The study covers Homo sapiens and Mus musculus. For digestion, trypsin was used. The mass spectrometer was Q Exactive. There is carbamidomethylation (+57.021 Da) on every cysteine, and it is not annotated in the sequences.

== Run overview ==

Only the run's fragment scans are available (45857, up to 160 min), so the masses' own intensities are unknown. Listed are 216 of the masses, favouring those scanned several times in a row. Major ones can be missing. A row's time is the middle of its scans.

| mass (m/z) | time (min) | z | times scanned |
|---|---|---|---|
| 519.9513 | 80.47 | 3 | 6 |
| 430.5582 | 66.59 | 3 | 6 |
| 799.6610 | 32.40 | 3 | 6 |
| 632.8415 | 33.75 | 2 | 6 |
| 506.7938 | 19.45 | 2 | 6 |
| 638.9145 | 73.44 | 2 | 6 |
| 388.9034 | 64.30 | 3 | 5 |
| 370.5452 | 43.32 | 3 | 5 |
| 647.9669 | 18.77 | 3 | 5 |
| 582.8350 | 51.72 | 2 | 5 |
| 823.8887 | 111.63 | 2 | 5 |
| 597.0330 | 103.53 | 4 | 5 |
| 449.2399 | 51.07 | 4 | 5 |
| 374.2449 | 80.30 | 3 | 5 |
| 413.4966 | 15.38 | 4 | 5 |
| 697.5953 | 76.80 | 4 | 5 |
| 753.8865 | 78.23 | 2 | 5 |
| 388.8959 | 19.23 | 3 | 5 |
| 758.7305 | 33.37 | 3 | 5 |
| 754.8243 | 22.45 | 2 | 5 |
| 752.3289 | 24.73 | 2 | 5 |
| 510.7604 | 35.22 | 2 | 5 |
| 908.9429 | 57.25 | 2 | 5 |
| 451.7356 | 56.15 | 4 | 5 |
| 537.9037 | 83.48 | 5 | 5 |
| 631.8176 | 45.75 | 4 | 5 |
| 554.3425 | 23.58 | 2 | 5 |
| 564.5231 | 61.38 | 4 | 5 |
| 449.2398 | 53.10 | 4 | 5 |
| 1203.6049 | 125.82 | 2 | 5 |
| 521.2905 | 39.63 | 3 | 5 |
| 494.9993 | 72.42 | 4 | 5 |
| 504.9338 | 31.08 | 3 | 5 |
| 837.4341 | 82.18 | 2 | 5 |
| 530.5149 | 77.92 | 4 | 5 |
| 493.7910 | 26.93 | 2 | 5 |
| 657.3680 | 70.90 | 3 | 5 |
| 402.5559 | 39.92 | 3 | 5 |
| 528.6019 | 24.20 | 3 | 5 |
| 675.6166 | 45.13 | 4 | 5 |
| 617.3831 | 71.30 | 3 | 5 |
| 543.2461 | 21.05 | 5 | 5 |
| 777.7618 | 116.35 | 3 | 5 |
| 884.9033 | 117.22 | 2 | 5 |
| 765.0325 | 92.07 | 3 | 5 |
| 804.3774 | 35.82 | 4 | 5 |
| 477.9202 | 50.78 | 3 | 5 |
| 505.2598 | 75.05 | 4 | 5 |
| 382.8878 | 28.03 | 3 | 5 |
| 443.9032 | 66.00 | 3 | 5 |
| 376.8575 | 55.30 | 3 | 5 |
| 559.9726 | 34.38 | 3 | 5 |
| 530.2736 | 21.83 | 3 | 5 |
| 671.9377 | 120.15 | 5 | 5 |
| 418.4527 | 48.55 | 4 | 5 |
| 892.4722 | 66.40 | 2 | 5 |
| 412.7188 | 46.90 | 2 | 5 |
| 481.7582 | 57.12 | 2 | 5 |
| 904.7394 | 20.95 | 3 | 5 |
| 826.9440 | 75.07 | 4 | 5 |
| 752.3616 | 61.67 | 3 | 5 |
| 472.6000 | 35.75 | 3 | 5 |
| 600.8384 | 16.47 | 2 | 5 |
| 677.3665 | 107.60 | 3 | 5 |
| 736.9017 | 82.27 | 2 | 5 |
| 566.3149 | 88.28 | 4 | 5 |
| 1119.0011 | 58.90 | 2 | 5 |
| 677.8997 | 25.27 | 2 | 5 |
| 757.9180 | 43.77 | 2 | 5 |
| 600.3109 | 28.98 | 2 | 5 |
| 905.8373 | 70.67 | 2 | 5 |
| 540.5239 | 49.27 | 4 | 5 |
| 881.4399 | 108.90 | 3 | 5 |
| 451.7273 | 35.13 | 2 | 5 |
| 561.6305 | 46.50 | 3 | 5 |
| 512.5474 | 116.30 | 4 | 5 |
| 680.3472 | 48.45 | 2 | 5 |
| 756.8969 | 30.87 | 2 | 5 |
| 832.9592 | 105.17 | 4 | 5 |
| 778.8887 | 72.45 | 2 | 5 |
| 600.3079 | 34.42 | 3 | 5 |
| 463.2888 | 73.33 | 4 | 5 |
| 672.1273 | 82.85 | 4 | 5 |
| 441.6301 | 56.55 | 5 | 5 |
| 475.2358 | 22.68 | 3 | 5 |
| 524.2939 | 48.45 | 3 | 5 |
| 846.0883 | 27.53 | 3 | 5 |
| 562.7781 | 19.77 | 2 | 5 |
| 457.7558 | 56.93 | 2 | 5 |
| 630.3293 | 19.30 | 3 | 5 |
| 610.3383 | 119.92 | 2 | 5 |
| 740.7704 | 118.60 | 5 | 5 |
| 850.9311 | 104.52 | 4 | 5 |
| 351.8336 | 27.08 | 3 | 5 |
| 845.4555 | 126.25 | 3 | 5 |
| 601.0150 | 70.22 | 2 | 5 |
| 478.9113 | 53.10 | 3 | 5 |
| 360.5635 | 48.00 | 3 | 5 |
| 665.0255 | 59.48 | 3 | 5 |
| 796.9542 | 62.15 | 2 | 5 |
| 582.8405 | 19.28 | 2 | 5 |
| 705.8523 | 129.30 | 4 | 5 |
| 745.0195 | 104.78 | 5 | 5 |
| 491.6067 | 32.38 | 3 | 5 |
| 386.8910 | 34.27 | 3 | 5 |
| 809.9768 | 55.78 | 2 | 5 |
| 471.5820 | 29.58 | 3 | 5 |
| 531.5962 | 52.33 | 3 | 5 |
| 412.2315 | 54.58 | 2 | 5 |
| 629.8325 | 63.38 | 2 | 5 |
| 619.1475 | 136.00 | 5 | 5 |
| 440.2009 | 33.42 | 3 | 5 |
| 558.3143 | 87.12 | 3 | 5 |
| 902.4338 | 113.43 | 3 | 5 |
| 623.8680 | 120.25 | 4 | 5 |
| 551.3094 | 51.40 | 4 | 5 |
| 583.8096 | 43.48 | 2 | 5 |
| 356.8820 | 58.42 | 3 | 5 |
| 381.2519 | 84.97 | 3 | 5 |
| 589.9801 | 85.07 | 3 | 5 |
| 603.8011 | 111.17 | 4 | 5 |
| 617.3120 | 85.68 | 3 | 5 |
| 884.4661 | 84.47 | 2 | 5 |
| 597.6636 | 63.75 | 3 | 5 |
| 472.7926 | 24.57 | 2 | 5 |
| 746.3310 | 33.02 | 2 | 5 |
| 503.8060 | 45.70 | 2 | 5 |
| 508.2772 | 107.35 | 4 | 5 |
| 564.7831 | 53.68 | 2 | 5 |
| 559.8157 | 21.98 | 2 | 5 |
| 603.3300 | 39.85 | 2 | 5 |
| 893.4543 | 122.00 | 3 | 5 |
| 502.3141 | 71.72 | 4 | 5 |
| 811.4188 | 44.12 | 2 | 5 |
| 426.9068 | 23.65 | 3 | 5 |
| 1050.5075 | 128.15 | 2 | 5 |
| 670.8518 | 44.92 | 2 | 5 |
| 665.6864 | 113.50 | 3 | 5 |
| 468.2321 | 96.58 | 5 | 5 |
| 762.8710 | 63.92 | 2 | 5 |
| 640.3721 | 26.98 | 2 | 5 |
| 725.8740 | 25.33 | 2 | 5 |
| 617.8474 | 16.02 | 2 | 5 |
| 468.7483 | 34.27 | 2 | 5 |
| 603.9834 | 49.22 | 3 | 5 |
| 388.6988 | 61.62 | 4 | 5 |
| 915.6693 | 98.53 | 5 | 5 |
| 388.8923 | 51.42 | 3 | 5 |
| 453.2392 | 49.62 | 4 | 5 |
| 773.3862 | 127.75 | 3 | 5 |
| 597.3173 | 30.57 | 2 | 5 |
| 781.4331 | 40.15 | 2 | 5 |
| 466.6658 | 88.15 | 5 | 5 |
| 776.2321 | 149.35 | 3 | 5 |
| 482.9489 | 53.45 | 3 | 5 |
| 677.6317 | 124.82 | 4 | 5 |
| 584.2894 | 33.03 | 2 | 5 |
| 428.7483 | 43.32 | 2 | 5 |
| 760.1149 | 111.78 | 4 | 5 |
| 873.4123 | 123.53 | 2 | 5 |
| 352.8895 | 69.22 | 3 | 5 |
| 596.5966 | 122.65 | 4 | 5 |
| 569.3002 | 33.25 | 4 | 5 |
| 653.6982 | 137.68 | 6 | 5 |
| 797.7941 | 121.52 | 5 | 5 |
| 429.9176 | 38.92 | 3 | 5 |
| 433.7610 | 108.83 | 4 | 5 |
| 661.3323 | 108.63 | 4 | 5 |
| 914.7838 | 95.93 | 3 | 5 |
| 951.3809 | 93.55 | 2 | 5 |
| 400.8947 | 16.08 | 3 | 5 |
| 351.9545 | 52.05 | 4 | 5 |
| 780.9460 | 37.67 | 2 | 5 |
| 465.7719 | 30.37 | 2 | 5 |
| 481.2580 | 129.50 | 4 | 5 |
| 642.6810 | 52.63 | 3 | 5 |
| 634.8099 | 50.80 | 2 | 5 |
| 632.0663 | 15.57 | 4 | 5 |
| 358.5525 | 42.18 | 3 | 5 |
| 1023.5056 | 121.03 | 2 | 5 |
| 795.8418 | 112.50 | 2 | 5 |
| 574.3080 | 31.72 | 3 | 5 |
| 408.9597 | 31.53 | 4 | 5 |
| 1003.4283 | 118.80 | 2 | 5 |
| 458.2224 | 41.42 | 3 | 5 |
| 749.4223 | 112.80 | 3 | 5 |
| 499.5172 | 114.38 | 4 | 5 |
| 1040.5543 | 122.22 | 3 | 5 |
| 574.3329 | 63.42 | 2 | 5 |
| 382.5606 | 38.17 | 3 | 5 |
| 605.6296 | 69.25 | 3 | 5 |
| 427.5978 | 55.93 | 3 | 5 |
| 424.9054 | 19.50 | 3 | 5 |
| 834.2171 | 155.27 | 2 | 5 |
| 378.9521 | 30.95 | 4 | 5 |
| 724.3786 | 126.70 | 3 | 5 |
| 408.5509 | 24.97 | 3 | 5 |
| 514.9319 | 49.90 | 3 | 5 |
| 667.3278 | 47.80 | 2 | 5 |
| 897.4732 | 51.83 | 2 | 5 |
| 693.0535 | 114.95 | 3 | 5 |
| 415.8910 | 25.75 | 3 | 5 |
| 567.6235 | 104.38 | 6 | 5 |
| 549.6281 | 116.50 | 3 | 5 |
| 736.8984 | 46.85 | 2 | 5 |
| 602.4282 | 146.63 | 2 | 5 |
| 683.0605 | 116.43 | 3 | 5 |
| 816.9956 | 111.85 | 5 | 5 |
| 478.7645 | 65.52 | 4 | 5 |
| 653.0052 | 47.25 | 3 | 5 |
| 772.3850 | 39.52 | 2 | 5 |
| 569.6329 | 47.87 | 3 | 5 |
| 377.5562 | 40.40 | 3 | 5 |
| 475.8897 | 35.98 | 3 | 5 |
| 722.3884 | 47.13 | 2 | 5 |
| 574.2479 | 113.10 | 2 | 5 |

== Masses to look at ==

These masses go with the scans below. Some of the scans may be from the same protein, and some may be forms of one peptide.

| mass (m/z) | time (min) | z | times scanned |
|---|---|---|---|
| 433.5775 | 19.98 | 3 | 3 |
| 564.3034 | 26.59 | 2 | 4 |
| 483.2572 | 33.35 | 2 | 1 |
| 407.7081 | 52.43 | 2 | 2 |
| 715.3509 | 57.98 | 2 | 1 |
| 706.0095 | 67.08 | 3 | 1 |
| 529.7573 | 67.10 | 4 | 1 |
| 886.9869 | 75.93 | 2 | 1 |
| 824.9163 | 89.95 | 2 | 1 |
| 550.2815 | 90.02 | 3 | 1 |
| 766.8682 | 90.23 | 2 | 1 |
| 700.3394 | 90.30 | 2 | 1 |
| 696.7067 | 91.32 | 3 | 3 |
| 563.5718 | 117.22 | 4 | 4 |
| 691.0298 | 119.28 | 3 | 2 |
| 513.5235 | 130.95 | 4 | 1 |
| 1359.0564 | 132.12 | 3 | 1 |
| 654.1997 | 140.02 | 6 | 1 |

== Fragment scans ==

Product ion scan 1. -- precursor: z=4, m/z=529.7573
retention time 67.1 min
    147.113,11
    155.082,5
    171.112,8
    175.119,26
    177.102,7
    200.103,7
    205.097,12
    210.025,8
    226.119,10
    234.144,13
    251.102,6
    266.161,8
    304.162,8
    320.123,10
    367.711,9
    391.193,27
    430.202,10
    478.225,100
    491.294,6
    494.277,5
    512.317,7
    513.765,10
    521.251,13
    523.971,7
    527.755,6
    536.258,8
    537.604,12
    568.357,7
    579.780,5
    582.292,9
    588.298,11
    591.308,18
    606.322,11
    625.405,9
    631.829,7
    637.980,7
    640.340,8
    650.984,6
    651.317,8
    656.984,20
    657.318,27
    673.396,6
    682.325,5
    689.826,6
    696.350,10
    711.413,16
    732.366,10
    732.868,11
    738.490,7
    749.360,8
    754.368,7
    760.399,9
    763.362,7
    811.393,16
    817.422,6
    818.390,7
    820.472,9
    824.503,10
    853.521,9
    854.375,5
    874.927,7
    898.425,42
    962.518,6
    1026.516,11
Suggested sequence: FGDYNKEVHKSGYLSSER, probability 99%
Peak labels:
175.119 → y1
304.162 → y2
391.193 → y3
478.225 → y4
591.308 → y5
754.368 → y6
811.393 → y7
898.425 → y8
1026.516 → y9
513.765 → y9++
582.292 → y10++
631.829 → y11++
696.350 → y12++
760.399 → y13++
817.422 → y14++
637.980 → y16+++
656.984 → y17+++
205.097 → b2
320.123 → b3
854.375 → b7
763.362 → b13++
177.102 → a2
266.161 → internal HK
657.318 → y17+++ 13C

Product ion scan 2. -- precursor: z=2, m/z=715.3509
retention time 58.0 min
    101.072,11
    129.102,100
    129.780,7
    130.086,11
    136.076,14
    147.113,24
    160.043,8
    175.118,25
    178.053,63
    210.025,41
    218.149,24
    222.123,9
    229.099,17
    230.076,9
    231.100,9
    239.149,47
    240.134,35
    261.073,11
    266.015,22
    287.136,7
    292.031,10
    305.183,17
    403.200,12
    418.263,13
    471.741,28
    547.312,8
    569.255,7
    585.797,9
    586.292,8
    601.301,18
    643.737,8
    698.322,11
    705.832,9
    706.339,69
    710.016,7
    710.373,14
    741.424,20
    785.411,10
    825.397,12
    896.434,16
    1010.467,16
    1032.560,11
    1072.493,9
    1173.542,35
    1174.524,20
Suggested sequence: QKYNADYELSAK, probability 99%
Peak labels:
147.113 → y1
218.149 → y2
305.183 → y3
418.263 → y4
547.312 → y5
710.373 → y6
825.397 → y7
896.434 → y8
1010.467 → y9
1173.542 → y10
129.102 → y1-H2O
130.086 → y1-NH3
239.149 → b2-H2O
240.134 → b2-NH3
403.200 → b3-NH3
101.072 → a1
706.339 → parent-H2O++
136.076 → imm Y

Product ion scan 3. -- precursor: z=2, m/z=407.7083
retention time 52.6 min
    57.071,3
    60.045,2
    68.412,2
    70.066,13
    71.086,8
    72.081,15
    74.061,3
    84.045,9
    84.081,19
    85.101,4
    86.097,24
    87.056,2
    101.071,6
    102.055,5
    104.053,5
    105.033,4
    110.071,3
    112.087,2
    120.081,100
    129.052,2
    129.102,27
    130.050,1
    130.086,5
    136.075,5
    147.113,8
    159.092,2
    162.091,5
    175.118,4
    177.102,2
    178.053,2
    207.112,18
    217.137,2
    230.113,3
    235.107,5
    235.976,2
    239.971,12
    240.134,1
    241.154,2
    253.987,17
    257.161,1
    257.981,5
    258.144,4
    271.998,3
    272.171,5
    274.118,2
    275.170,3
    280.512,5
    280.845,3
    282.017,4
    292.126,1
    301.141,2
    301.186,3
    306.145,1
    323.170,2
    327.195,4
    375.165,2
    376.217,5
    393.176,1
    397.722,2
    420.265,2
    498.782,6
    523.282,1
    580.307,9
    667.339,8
Suggested sequence: FSGFTQK, probability 99%
Peak labels:
147.113 → y1
275.170 → y2
376.217 → y3
523.282 → y4
580.307 → y5
667.339 → y6
235.107 → b2
292.126 → b3
129.102 → y1-H2O
130.086 → y1-NH3
257.161 → y2-H2O
258.144 → y2-NH3
274.118 → b3-H2O
207.112 → a2
306.145 → internal GFT
393.176 → internal SGFT
60.045 → imm S
74.061 → imm T
84.045 → imm Q-NH3
84.081 → imm K-NH3
101.071 → imm Q
120.081 → imm F

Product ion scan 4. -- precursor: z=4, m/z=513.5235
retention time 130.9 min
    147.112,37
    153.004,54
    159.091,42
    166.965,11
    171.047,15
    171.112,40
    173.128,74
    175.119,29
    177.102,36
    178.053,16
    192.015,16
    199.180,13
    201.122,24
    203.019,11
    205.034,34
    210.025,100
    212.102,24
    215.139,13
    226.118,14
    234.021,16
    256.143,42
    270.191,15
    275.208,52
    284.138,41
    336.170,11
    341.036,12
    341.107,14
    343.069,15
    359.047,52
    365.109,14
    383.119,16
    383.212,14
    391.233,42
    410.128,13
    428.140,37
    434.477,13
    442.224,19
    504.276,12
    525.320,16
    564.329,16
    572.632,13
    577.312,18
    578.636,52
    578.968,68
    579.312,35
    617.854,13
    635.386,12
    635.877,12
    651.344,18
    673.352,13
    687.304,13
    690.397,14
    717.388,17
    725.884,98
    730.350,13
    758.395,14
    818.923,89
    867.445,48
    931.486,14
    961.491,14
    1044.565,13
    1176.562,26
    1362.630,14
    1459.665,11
Suggested sequence: IGFPWSEIRNISFNDKK, probability 99%
Peak labels:
147.112 → y1
275.208 → y2
504.276 → y4
651.344 → y5
725.884 → y12++
818.923 → y13++
867.445 → y14++
578.636 → y14+++
171.112 → b2
159.091 → imm W
578.968 → y14+++ 13C

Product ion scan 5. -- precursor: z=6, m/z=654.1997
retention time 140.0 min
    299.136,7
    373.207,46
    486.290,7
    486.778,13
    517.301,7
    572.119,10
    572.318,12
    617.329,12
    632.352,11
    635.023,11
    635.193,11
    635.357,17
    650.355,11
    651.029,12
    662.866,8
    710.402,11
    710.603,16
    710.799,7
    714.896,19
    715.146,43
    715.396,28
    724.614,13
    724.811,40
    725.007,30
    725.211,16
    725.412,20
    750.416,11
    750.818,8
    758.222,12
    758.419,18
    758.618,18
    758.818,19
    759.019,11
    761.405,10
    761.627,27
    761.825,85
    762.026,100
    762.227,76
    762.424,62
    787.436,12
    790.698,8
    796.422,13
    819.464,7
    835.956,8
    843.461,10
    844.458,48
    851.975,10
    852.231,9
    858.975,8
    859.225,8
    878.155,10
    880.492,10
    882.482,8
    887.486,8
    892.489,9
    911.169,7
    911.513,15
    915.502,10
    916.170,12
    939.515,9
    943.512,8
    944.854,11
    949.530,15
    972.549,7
Suggested sequence: unknown

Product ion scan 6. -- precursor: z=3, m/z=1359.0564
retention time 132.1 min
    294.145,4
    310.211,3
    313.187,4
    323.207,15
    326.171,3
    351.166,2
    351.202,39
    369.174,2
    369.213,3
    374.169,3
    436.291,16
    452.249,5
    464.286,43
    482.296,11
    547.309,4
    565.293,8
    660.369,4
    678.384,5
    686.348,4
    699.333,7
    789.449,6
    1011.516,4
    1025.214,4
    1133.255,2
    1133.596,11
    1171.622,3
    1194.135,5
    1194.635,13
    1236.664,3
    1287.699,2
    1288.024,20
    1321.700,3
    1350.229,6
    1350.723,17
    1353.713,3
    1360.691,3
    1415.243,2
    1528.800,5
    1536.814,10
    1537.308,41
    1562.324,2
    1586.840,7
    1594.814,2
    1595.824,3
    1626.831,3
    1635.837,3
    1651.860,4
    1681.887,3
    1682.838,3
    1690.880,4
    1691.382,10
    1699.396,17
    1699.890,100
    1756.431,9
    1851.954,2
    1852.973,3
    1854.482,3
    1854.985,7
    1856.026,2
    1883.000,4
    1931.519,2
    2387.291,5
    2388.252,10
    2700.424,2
Suggested sequence: [+42.0106]-ATPGPVIPEVPFEPSKPPVIEGLSPTVYRNPESFKEK, probability 90%
Peak labels:
1594.814 → y13
1681.887 → y14
1851.954 → y16
2387.291 → y21
1194.135 → y21++
1350.229 → y24++
1536.814 → y27++
1699.396 → y30++
369.174 → b4
565.293 → b6
678.384 → b7
1883.000 → b18
1690.880 → y30-NH3++
294.145 → b3-H2O
351.166 → b4-H2O
660.369 → b7-H2O
1194.635 → y21++ 13C
1350.723 → y24++ 13C
1595.824 → y13 13C
1691.382 → y30-NH3++ 13C
1852.973 → y16 13C

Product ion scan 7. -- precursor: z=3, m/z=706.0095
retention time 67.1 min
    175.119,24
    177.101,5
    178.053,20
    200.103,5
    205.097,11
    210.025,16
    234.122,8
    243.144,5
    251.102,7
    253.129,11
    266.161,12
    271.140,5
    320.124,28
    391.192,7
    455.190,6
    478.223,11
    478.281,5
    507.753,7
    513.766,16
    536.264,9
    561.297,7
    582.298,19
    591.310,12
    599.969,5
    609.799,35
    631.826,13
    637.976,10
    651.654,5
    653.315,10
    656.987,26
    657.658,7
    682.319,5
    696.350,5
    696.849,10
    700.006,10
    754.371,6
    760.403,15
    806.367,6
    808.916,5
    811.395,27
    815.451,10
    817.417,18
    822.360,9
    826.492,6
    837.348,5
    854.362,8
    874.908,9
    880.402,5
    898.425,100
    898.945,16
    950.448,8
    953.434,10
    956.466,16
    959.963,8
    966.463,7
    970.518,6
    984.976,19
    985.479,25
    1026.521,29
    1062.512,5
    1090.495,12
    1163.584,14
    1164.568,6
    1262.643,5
The same neutral mass as scan 1, in a different charge state and at about the same time. The peaks in common include that scan's y9++, y10++, y11++, y12++, y13++, y14++, y16+++ and y17+++.
Suggested sequence: FGDYNKEVHKSGYLSSER, probability 99%
Peak labels:
175.119 → y1
391.192 → y3
478.223 → y4
591.310 → y5
754.371 → y6
811.395 → y7
898.425 → y8
1026.521 → y9
513.766 → y9++
1163.584 → y10
582.298 → y10++
1262.643 → y11
631.826 → y11++
696.350 → y12++
760.403 → y13++
817.417 → y14++
898.945 → y15++
956.466 → y16++
637.976 → y16+++
984.976 → y17++
656.987 → y17+++
205.097 → b2
320.124 → b3
854.362 → b7
953.434 → b8
1090.495 → b9
609.799 → b10++
653.315 → b11++
808.916 → y14-NH3++
837.348 → b7-NH3
177.101 → a2
700.006 → parent-H2O+++
243.144 → internal NK
266.161 → internal HK
985.479 → y17++ 13C

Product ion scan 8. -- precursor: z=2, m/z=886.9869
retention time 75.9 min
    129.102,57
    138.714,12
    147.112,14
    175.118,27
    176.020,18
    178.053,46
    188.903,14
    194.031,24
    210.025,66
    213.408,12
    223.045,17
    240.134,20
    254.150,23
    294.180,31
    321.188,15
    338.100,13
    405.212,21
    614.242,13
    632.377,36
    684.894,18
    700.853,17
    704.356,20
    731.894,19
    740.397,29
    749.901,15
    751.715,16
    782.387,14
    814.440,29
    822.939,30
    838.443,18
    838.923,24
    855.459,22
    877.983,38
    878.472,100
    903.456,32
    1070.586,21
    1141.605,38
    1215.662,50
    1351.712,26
Suggested sequence: VSAQEVRKENPLQFK, probability 90%
Peak labels:
147.112 → y1
294.180 → y2
632.377 → y5
1141.605 → b10
1351.712 → b12
740.397 → b13++
129.102 → y1-H2O
405.212 → y3-NH3
749.901 → y12-NH3++
240.134 → b3-H2O
731.894 → b13-NH3++
877.983 → parent-H2O++
878.472 → parent-NH3++

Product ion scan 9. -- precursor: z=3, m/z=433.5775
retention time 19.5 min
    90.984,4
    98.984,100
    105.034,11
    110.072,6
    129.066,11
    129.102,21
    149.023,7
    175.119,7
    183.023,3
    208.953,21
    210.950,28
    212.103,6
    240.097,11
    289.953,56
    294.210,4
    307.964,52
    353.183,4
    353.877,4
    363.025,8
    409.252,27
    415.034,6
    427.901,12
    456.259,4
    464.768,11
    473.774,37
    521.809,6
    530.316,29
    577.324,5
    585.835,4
Suggested sequence: [-17.0265]-QQLETEKKRR, probability 99%
Peak labels:
175.119 → y1
294.210 → y4++
409.252 → y6++
473.774 → y7++
530.316 → y8++
353.877 → y8+++
240.097 → b2
353.183 → b3
464.768 → y7-H2O++
521.809 → y8-NH3++
585.835 → y9-NH3++
212.103 → a2
427.901 → parent-NH3+++

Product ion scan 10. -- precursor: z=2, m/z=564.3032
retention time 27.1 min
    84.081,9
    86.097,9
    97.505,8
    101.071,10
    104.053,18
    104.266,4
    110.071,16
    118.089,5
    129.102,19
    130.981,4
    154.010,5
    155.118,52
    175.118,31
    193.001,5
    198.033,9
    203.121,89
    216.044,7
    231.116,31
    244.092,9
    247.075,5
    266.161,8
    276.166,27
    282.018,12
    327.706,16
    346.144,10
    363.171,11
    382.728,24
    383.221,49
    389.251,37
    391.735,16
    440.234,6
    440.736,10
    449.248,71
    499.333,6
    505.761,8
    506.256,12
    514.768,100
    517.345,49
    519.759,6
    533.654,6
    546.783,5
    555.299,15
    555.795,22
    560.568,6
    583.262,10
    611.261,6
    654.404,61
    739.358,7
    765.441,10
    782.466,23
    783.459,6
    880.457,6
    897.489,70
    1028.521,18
Suggested sequence: VMDQHKLTR, probability 99%
Peak labels:
175.118 → y1
276.166 → y2
389.251 → y3
517.345 → y4
654.404 → y5
327.706 → y5++
782.466 → y6
391.735 → y6++
897.489 → y7
449.248 → y7++
1028.521 → y8
514.768 → y8++
231.116 → b2
346.144 → b3
611.261 → b5
739.358 → b6
499.333 → y4-H2O
765.441 → y6-NH3
382.728 → y6-H2O++
383.221 → y6-NH3++
880.457 → y7-NH3
440.736 → y7-NH3++
505.761 → y8-H2O++
506.256 → y8-NH3++
203.121 → a2
583.262 → a5
555.299 → parent-H2O++
555.795 → parent-NH3++
244.092 → internal DQ
247.075 → internal MD
266.161 → internal HK
84.081 → imm K-NH3
86.097 → imm L/I
101.071 → imm Q
104.053 → imm M
110.071 → imm H

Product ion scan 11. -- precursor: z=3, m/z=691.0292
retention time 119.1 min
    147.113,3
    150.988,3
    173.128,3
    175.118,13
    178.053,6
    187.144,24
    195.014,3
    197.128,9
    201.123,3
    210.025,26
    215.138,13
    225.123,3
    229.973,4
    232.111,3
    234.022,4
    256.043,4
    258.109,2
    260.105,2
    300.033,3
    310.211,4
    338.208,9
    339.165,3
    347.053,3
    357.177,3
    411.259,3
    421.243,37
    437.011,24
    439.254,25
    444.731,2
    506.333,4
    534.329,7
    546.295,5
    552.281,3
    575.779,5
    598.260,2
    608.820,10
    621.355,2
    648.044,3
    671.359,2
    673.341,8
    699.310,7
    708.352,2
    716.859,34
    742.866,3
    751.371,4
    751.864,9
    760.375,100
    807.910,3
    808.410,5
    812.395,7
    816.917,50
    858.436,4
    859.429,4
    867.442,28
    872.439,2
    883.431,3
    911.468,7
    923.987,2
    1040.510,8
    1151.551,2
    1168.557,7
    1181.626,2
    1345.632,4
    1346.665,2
Suggested sequence: [-17.0265]-QLLTLSSELSQARDENKR, probability 99%
Peak labels:
175.118 → y1
546.295 → y4
444.731 → y7++
552.281 → y9++
608.820 → y10++
673.341 → y11++
716.859 → y12++
760.375 → y13++
816.917 → y14++
867.442 → y15++
923.987 → y16++
225.123 → b2
338.208 → b3
439.254 → b4
708.352 → y12-NH3++
751.371 → y13-H2O++
751.864 → y13-NH3++
807.910 → y14-H2O++
808.410 → y14-NH3++
858.436 → y15-H2O++
421.243 → b4-H2O
534.329 → b5-H2O
621.355 → b6-H2O
197.128 → a2
310.211 → a3
411.259 → a4
173.128 → internal LS-CO
187.144 → internal LT-CO
201.123 → internal LS
215.138 → internal LT

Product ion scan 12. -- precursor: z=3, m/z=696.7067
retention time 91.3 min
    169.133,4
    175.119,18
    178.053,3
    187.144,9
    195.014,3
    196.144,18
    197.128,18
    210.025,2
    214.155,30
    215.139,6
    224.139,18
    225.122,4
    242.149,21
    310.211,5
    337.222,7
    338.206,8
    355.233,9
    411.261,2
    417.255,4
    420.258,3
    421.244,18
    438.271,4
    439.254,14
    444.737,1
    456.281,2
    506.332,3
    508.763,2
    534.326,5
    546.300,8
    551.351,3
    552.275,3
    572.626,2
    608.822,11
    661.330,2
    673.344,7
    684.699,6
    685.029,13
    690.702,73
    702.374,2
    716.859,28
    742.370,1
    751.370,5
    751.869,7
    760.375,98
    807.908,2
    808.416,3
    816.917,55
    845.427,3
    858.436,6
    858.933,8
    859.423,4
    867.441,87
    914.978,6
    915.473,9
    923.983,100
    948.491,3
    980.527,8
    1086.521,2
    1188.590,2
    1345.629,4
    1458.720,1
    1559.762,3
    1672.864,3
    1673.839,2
Compared with scan 11, the neutral mass is about 17.03 Da heavier. Recurring here: that scan's y9++, y10++, y11++, y12++, y13++, y14++, y15++ and y16++. Shifted by that mass: that scan's b2 to 242.149, b3 to 355.233, b4 to 456.281.
Suggested sequence: QLLTLSSELSQARDENKR, probability 99%
Peak labels:
175.119 → y1
417.255 → y3
546.300 → y4
661.330 → y5
444.737 → y7++
508.763 → y8++
552.275 → y9++
608.822 → y10++
673.344 → y11++
716.859 → y12++
760.375 → y13++
816.917 → y14++
867.441 → y15++
923.983 → y16++
980.527 → y17++
242.149 → b2
355.233 → b3
456.281 → b4
1086.521 → y9-NH3
751.370 → y13-H2O++
751.869 → y13-NH3++
807.908 → y14-H2O++
858.436 → y15-H2O++
858.933 → y15-NH3++
914.978 → y16-H2O++
915.473 → y16-NH3++
224.139 → b2-H2O
225.122 → b2-NH3
337.222 → b3-H2O
338.206 → b3-NH3
438.271 → b4-H2O
439.254 → b4-NH3
551.351 → b5-H2O
948.491 → b17-H2O++
214.155 → a2
690.702 → parent-H2O+++
187.144 → internal LT-CO
197.128 → internal LT-H2O
215.139 → internal LT
808.416 → y14-H2O++ 13C

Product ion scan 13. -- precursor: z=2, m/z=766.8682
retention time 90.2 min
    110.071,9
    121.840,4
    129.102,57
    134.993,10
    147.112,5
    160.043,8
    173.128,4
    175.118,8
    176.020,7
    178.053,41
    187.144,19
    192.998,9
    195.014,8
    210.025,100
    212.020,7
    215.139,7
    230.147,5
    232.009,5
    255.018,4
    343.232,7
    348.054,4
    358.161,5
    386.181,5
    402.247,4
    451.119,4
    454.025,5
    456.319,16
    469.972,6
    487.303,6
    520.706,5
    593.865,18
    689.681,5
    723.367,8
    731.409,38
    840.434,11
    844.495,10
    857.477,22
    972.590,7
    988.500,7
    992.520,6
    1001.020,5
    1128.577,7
Suggested sequence: no peptide assigned

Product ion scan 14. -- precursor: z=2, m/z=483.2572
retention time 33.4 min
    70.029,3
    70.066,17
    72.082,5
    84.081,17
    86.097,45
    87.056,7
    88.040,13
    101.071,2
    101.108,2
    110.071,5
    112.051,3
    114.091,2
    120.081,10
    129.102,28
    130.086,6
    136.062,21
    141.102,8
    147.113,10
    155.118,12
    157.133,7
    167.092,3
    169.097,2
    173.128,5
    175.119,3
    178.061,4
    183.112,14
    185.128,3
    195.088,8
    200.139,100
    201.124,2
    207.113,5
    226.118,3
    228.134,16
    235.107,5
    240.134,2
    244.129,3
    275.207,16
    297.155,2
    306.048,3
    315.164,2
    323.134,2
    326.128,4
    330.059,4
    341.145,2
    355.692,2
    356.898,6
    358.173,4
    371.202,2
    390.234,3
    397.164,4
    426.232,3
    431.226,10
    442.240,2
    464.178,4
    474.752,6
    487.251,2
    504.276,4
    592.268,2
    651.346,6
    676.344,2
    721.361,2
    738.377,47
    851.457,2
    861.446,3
Against scan 4, this peptide measures about 1085.57 Da lighter. The peaks in common include that scan's y1, y2, y4 and y5.
Suggested sequence: NISFNDKK, probability 99%
Peak labels:
147.113 → y1
275.207 → y2
390.234 → y3
504.276 → y4
651.346 → y5
738.377 → y6
851.457 → y7
426.232 → y7++
228.134 → b2
315.164 → b3
129.102 → y1-H2O
130.086 → y1-NH3
487.251 → y4-NH3
244.129 → y4-NH3++
297.155 → b3-H2O
87.056 → a1
200.139 → a2
173.128 → internal IS-CO
183.112 → internal IS-H2O
201.124 → internal IS
207.113 → internal SF-CO
235.107 → internal SF
358.173 → internal NDK
464.178 → internal SFND
84.081 → imm K-NH3
86.097 → imm L/I
88.040 → imm D
101.108 → imm K
120.081 → imm F

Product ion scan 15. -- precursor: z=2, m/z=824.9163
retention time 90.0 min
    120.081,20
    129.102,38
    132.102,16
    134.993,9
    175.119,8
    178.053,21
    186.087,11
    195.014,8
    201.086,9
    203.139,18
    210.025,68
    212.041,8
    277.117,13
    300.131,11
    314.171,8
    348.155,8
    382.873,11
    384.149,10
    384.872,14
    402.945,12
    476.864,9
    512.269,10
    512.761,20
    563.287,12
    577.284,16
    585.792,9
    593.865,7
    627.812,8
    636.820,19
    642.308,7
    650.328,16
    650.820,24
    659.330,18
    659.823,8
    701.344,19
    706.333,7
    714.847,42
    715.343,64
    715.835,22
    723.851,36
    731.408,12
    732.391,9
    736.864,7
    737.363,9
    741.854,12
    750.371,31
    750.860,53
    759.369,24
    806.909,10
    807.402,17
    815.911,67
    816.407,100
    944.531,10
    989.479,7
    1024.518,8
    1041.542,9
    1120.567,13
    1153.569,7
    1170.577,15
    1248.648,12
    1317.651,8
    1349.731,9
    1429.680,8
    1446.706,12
Suggested sequence: QGNTKQRIDEFEAL, probability 99%
Peak labels:
132.102 → y1
203.139 → y2
1120.567 → y9
1248.648 → y10
186.087 → b2
300.131 → b3
1041.542 → b9
1170.577 → b10
585.792 → b10++
1317.651 → b11
659.330 → b11++
1446.706 → b12
723.851 → b12++
759.369 → b13++
314.171 → y3-H2O
384.149 → b4-NH3
1024.518 → b9-NH3
512.269 → b9-H2O++
512.761 → b9-NH3++
1153.569 → b10-NH3
577.284 → b10-NH3++
650.328 → b11-H2O++
650.820 → b11-NH3++
1429.680 → b12-NH3
714.847 → b12-H2O++
715.343 → b12-NH3++
750.371 → b13-H2O++
750.860 → b13-NH3++
815.911 → parent-H2O++
816.407 → parent-NH3++
201.086 → internal EA
277.117 → internal EF
348.155 → internal FEA
120.081 → imm F

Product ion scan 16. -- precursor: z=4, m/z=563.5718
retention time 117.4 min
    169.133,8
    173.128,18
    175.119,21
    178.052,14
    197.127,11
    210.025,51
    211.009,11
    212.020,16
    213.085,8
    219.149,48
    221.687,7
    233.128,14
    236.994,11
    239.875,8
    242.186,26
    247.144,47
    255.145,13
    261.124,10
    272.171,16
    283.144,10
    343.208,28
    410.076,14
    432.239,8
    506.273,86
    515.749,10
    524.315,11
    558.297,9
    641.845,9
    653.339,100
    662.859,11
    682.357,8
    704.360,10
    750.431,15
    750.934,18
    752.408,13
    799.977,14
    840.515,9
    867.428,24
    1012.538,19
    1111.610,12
Suggested sequence: FVIKPIDKKAPDFVFYAPR, probability 90%
Peak labels:
175.119 → y1
272.171 → y2
343.208 → y3
506.273 → y4
653.339 → y5
752.408 → y6
247.144 → b2
750.431 → b13++
255.145 → y2-NH3
219.149 → a2
213.085 → internal PD
242.186 → internal IK
750.934 → b13++ 13C

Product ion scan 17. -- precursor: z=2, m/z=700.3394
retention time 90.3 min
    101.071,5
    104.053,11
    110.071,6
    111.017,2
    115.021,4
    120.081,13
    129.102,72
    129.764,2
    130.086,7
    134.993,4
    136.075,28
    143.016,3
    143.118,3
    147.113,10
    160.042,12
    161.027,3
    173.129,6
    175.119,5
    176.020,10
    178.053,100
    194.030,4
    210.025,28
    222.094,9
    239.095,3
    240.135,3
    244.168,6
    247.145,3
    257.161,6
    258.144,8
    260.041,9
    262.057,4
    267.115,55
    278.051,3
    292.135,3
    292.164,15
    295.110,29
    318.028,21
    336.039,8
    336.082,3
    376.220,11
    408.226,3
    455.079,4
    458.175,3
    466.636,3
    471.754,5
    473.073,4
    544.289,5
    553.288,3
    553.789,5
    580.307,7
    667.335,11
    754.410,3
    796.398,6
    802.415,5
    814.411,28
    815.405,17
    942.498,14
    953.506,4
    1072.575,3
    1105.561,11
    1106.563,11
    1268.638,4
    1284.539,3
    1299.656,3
Against scan 3, the neutral mass is about 585.26 Da heavier. The peaks in common include scan 3's y1, y3, y5 and y6.
Suggested sequence: MYYKFSGFTQK, probability 99%
Peak labels:
147.113 → y1
376.220 → y3
580.307 → y5
667.335 → y6
814.411 → y7
942.498 → y8
471.754 → y8++
1105.561 → y9
553.288 → y9++
1268.638 → y10
295.110 → b2
458.175 → b3
129.102 → y1-H2O
130.086 → y1-NH3
257.161 → y2-H2O
258.144 → y2-NH3
796.398 → y7-H2O
544.289 → y9-H2O++
267.115 → a2
101.071 → imm Q
104.053 → imm M
120.081 → imm F
136.075 → imm Y
1106.563 → y9 13C

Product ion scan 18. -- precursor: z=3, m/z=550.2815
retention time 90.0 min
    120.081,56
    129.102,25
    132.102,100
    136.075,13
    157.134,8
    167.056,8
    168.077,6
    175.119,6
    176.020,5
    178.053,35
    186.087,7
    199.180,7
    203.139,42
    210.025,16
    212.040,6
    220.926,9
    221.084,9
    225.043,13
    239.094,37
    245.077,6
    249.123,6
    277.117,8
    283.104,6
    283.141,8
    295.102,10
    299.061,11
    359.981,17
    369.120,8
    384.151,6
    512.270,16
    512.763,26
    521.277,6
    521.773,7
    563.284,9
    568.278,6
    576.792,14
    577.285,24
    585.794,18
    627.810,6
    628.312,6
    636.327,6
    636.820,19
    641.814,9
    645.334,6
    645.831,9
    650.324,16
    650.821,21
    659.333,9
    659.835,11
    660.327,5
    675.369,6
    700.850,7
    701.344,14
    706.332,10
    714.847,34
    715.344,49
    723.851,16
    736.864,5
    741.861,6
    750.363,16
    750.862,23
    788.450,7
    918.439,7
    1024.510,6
The same neutral mass as scan 15, in a different charge state and at about the same time. Recurring here: that scan's b2, b10++, b11++, b12++, y1 and y2.
Suggested sequence: QGNTKQRIDEFEAL, probability 99%
Peak labels:
132.102 → y1
203.139 → y2
186.087 → b2
521.277 → b9++
585.794 → b10++
659.333 → b11++
723.851 → b12++
168.077 → b2-H2O
283.104 → b3-NH3
384.151 → b4-NH3
1024.510 → b9-NH3
512.270 → b9-H2O++
512.763 → b9-NH3++
576.792 → b10-H2O++
577.285 → b10-NH3++
650.324 → b11-H2O++
650.821 → b11-NH3++
714.847 → b12-H2O++
715.344 → b12-NH3++
750.363 → b13-H2O++
750.862 → b13-NH3++
245.077 → internal DE
249.123 → internal EF-CO
277.117 → internal EF
120.081 → imm F
659.835 → b11++ 13C

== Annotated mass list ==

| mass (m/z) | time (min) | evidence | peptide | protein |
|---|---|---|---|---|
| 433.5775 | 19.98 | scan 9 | [-17.0265]-QQLETEKKRR | EZR |
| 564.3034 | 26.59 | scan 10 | VMDQHKLTR | EZR |
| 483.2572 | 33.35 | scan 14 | NISFNDKK | EZR (or a close relative) |
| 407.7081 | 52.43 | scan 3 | FSGFTQK | COX7A2L |
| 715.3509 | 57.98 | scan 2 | QKYNADYELSAK | MTX3 |
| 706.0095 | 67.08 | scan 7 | FGDYNKEVHKSGYLSSER | EZR |
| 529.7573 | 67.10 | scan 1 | FGDYNKEVHKSGYLSSER | EZR |
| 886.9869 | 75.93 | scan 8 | VSAQEVRKENPLQFK | EZR |
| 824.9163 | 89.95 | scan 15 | QGNTKQRIDEFEAL | EZR |
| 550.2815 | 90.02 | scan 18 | QGNTKQRIDEFEAL | EZR |
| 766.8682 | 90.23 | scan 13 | unlabelled | - |
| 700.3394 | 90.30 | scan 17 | MYYKFSGFTQK | COX7A2L |
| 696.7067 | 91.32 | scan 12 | QLLTLSSELSQARDENKR | EZR |
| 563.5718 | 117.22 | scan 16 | FVIKPIDKKAPDFVFYAPR | EZR (or a close relative) |
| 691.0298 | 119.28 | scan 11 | [-17.0265]-QLLTLSSELSQARDENKR | EZR |
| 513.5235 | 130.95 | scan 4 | IGFPWSEIRNISFNDKK | EZR (or a close relative) |
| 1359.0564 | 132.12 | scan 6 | [+42.0106]-ATPGPVIPEVPFEPSKPPVIEGLSPTVYRNPESFKEK | HIGD2A |
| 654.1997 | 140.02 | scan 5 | unlabelled | - |

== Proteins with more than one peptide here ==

- Scans 1, 4, 7, 8, 9, 10, 11, 12, 14, 15, 16 and 18: 9 peptides of Ezrin (EZR, P15311). These scans cover residues 65-79, 134-151, 157-165, 238-273, 321-330, 530-547 and 573-586 of its 586 residues. 3 of the peptides could also come from a close relative.
- Scans 3 and 17: 2 peptides of Cytochrome c oxidase subunit 7A2-like, mitochondrial (COX7A2L, O14548). These scans cover residues 1-11 of its 114 residues.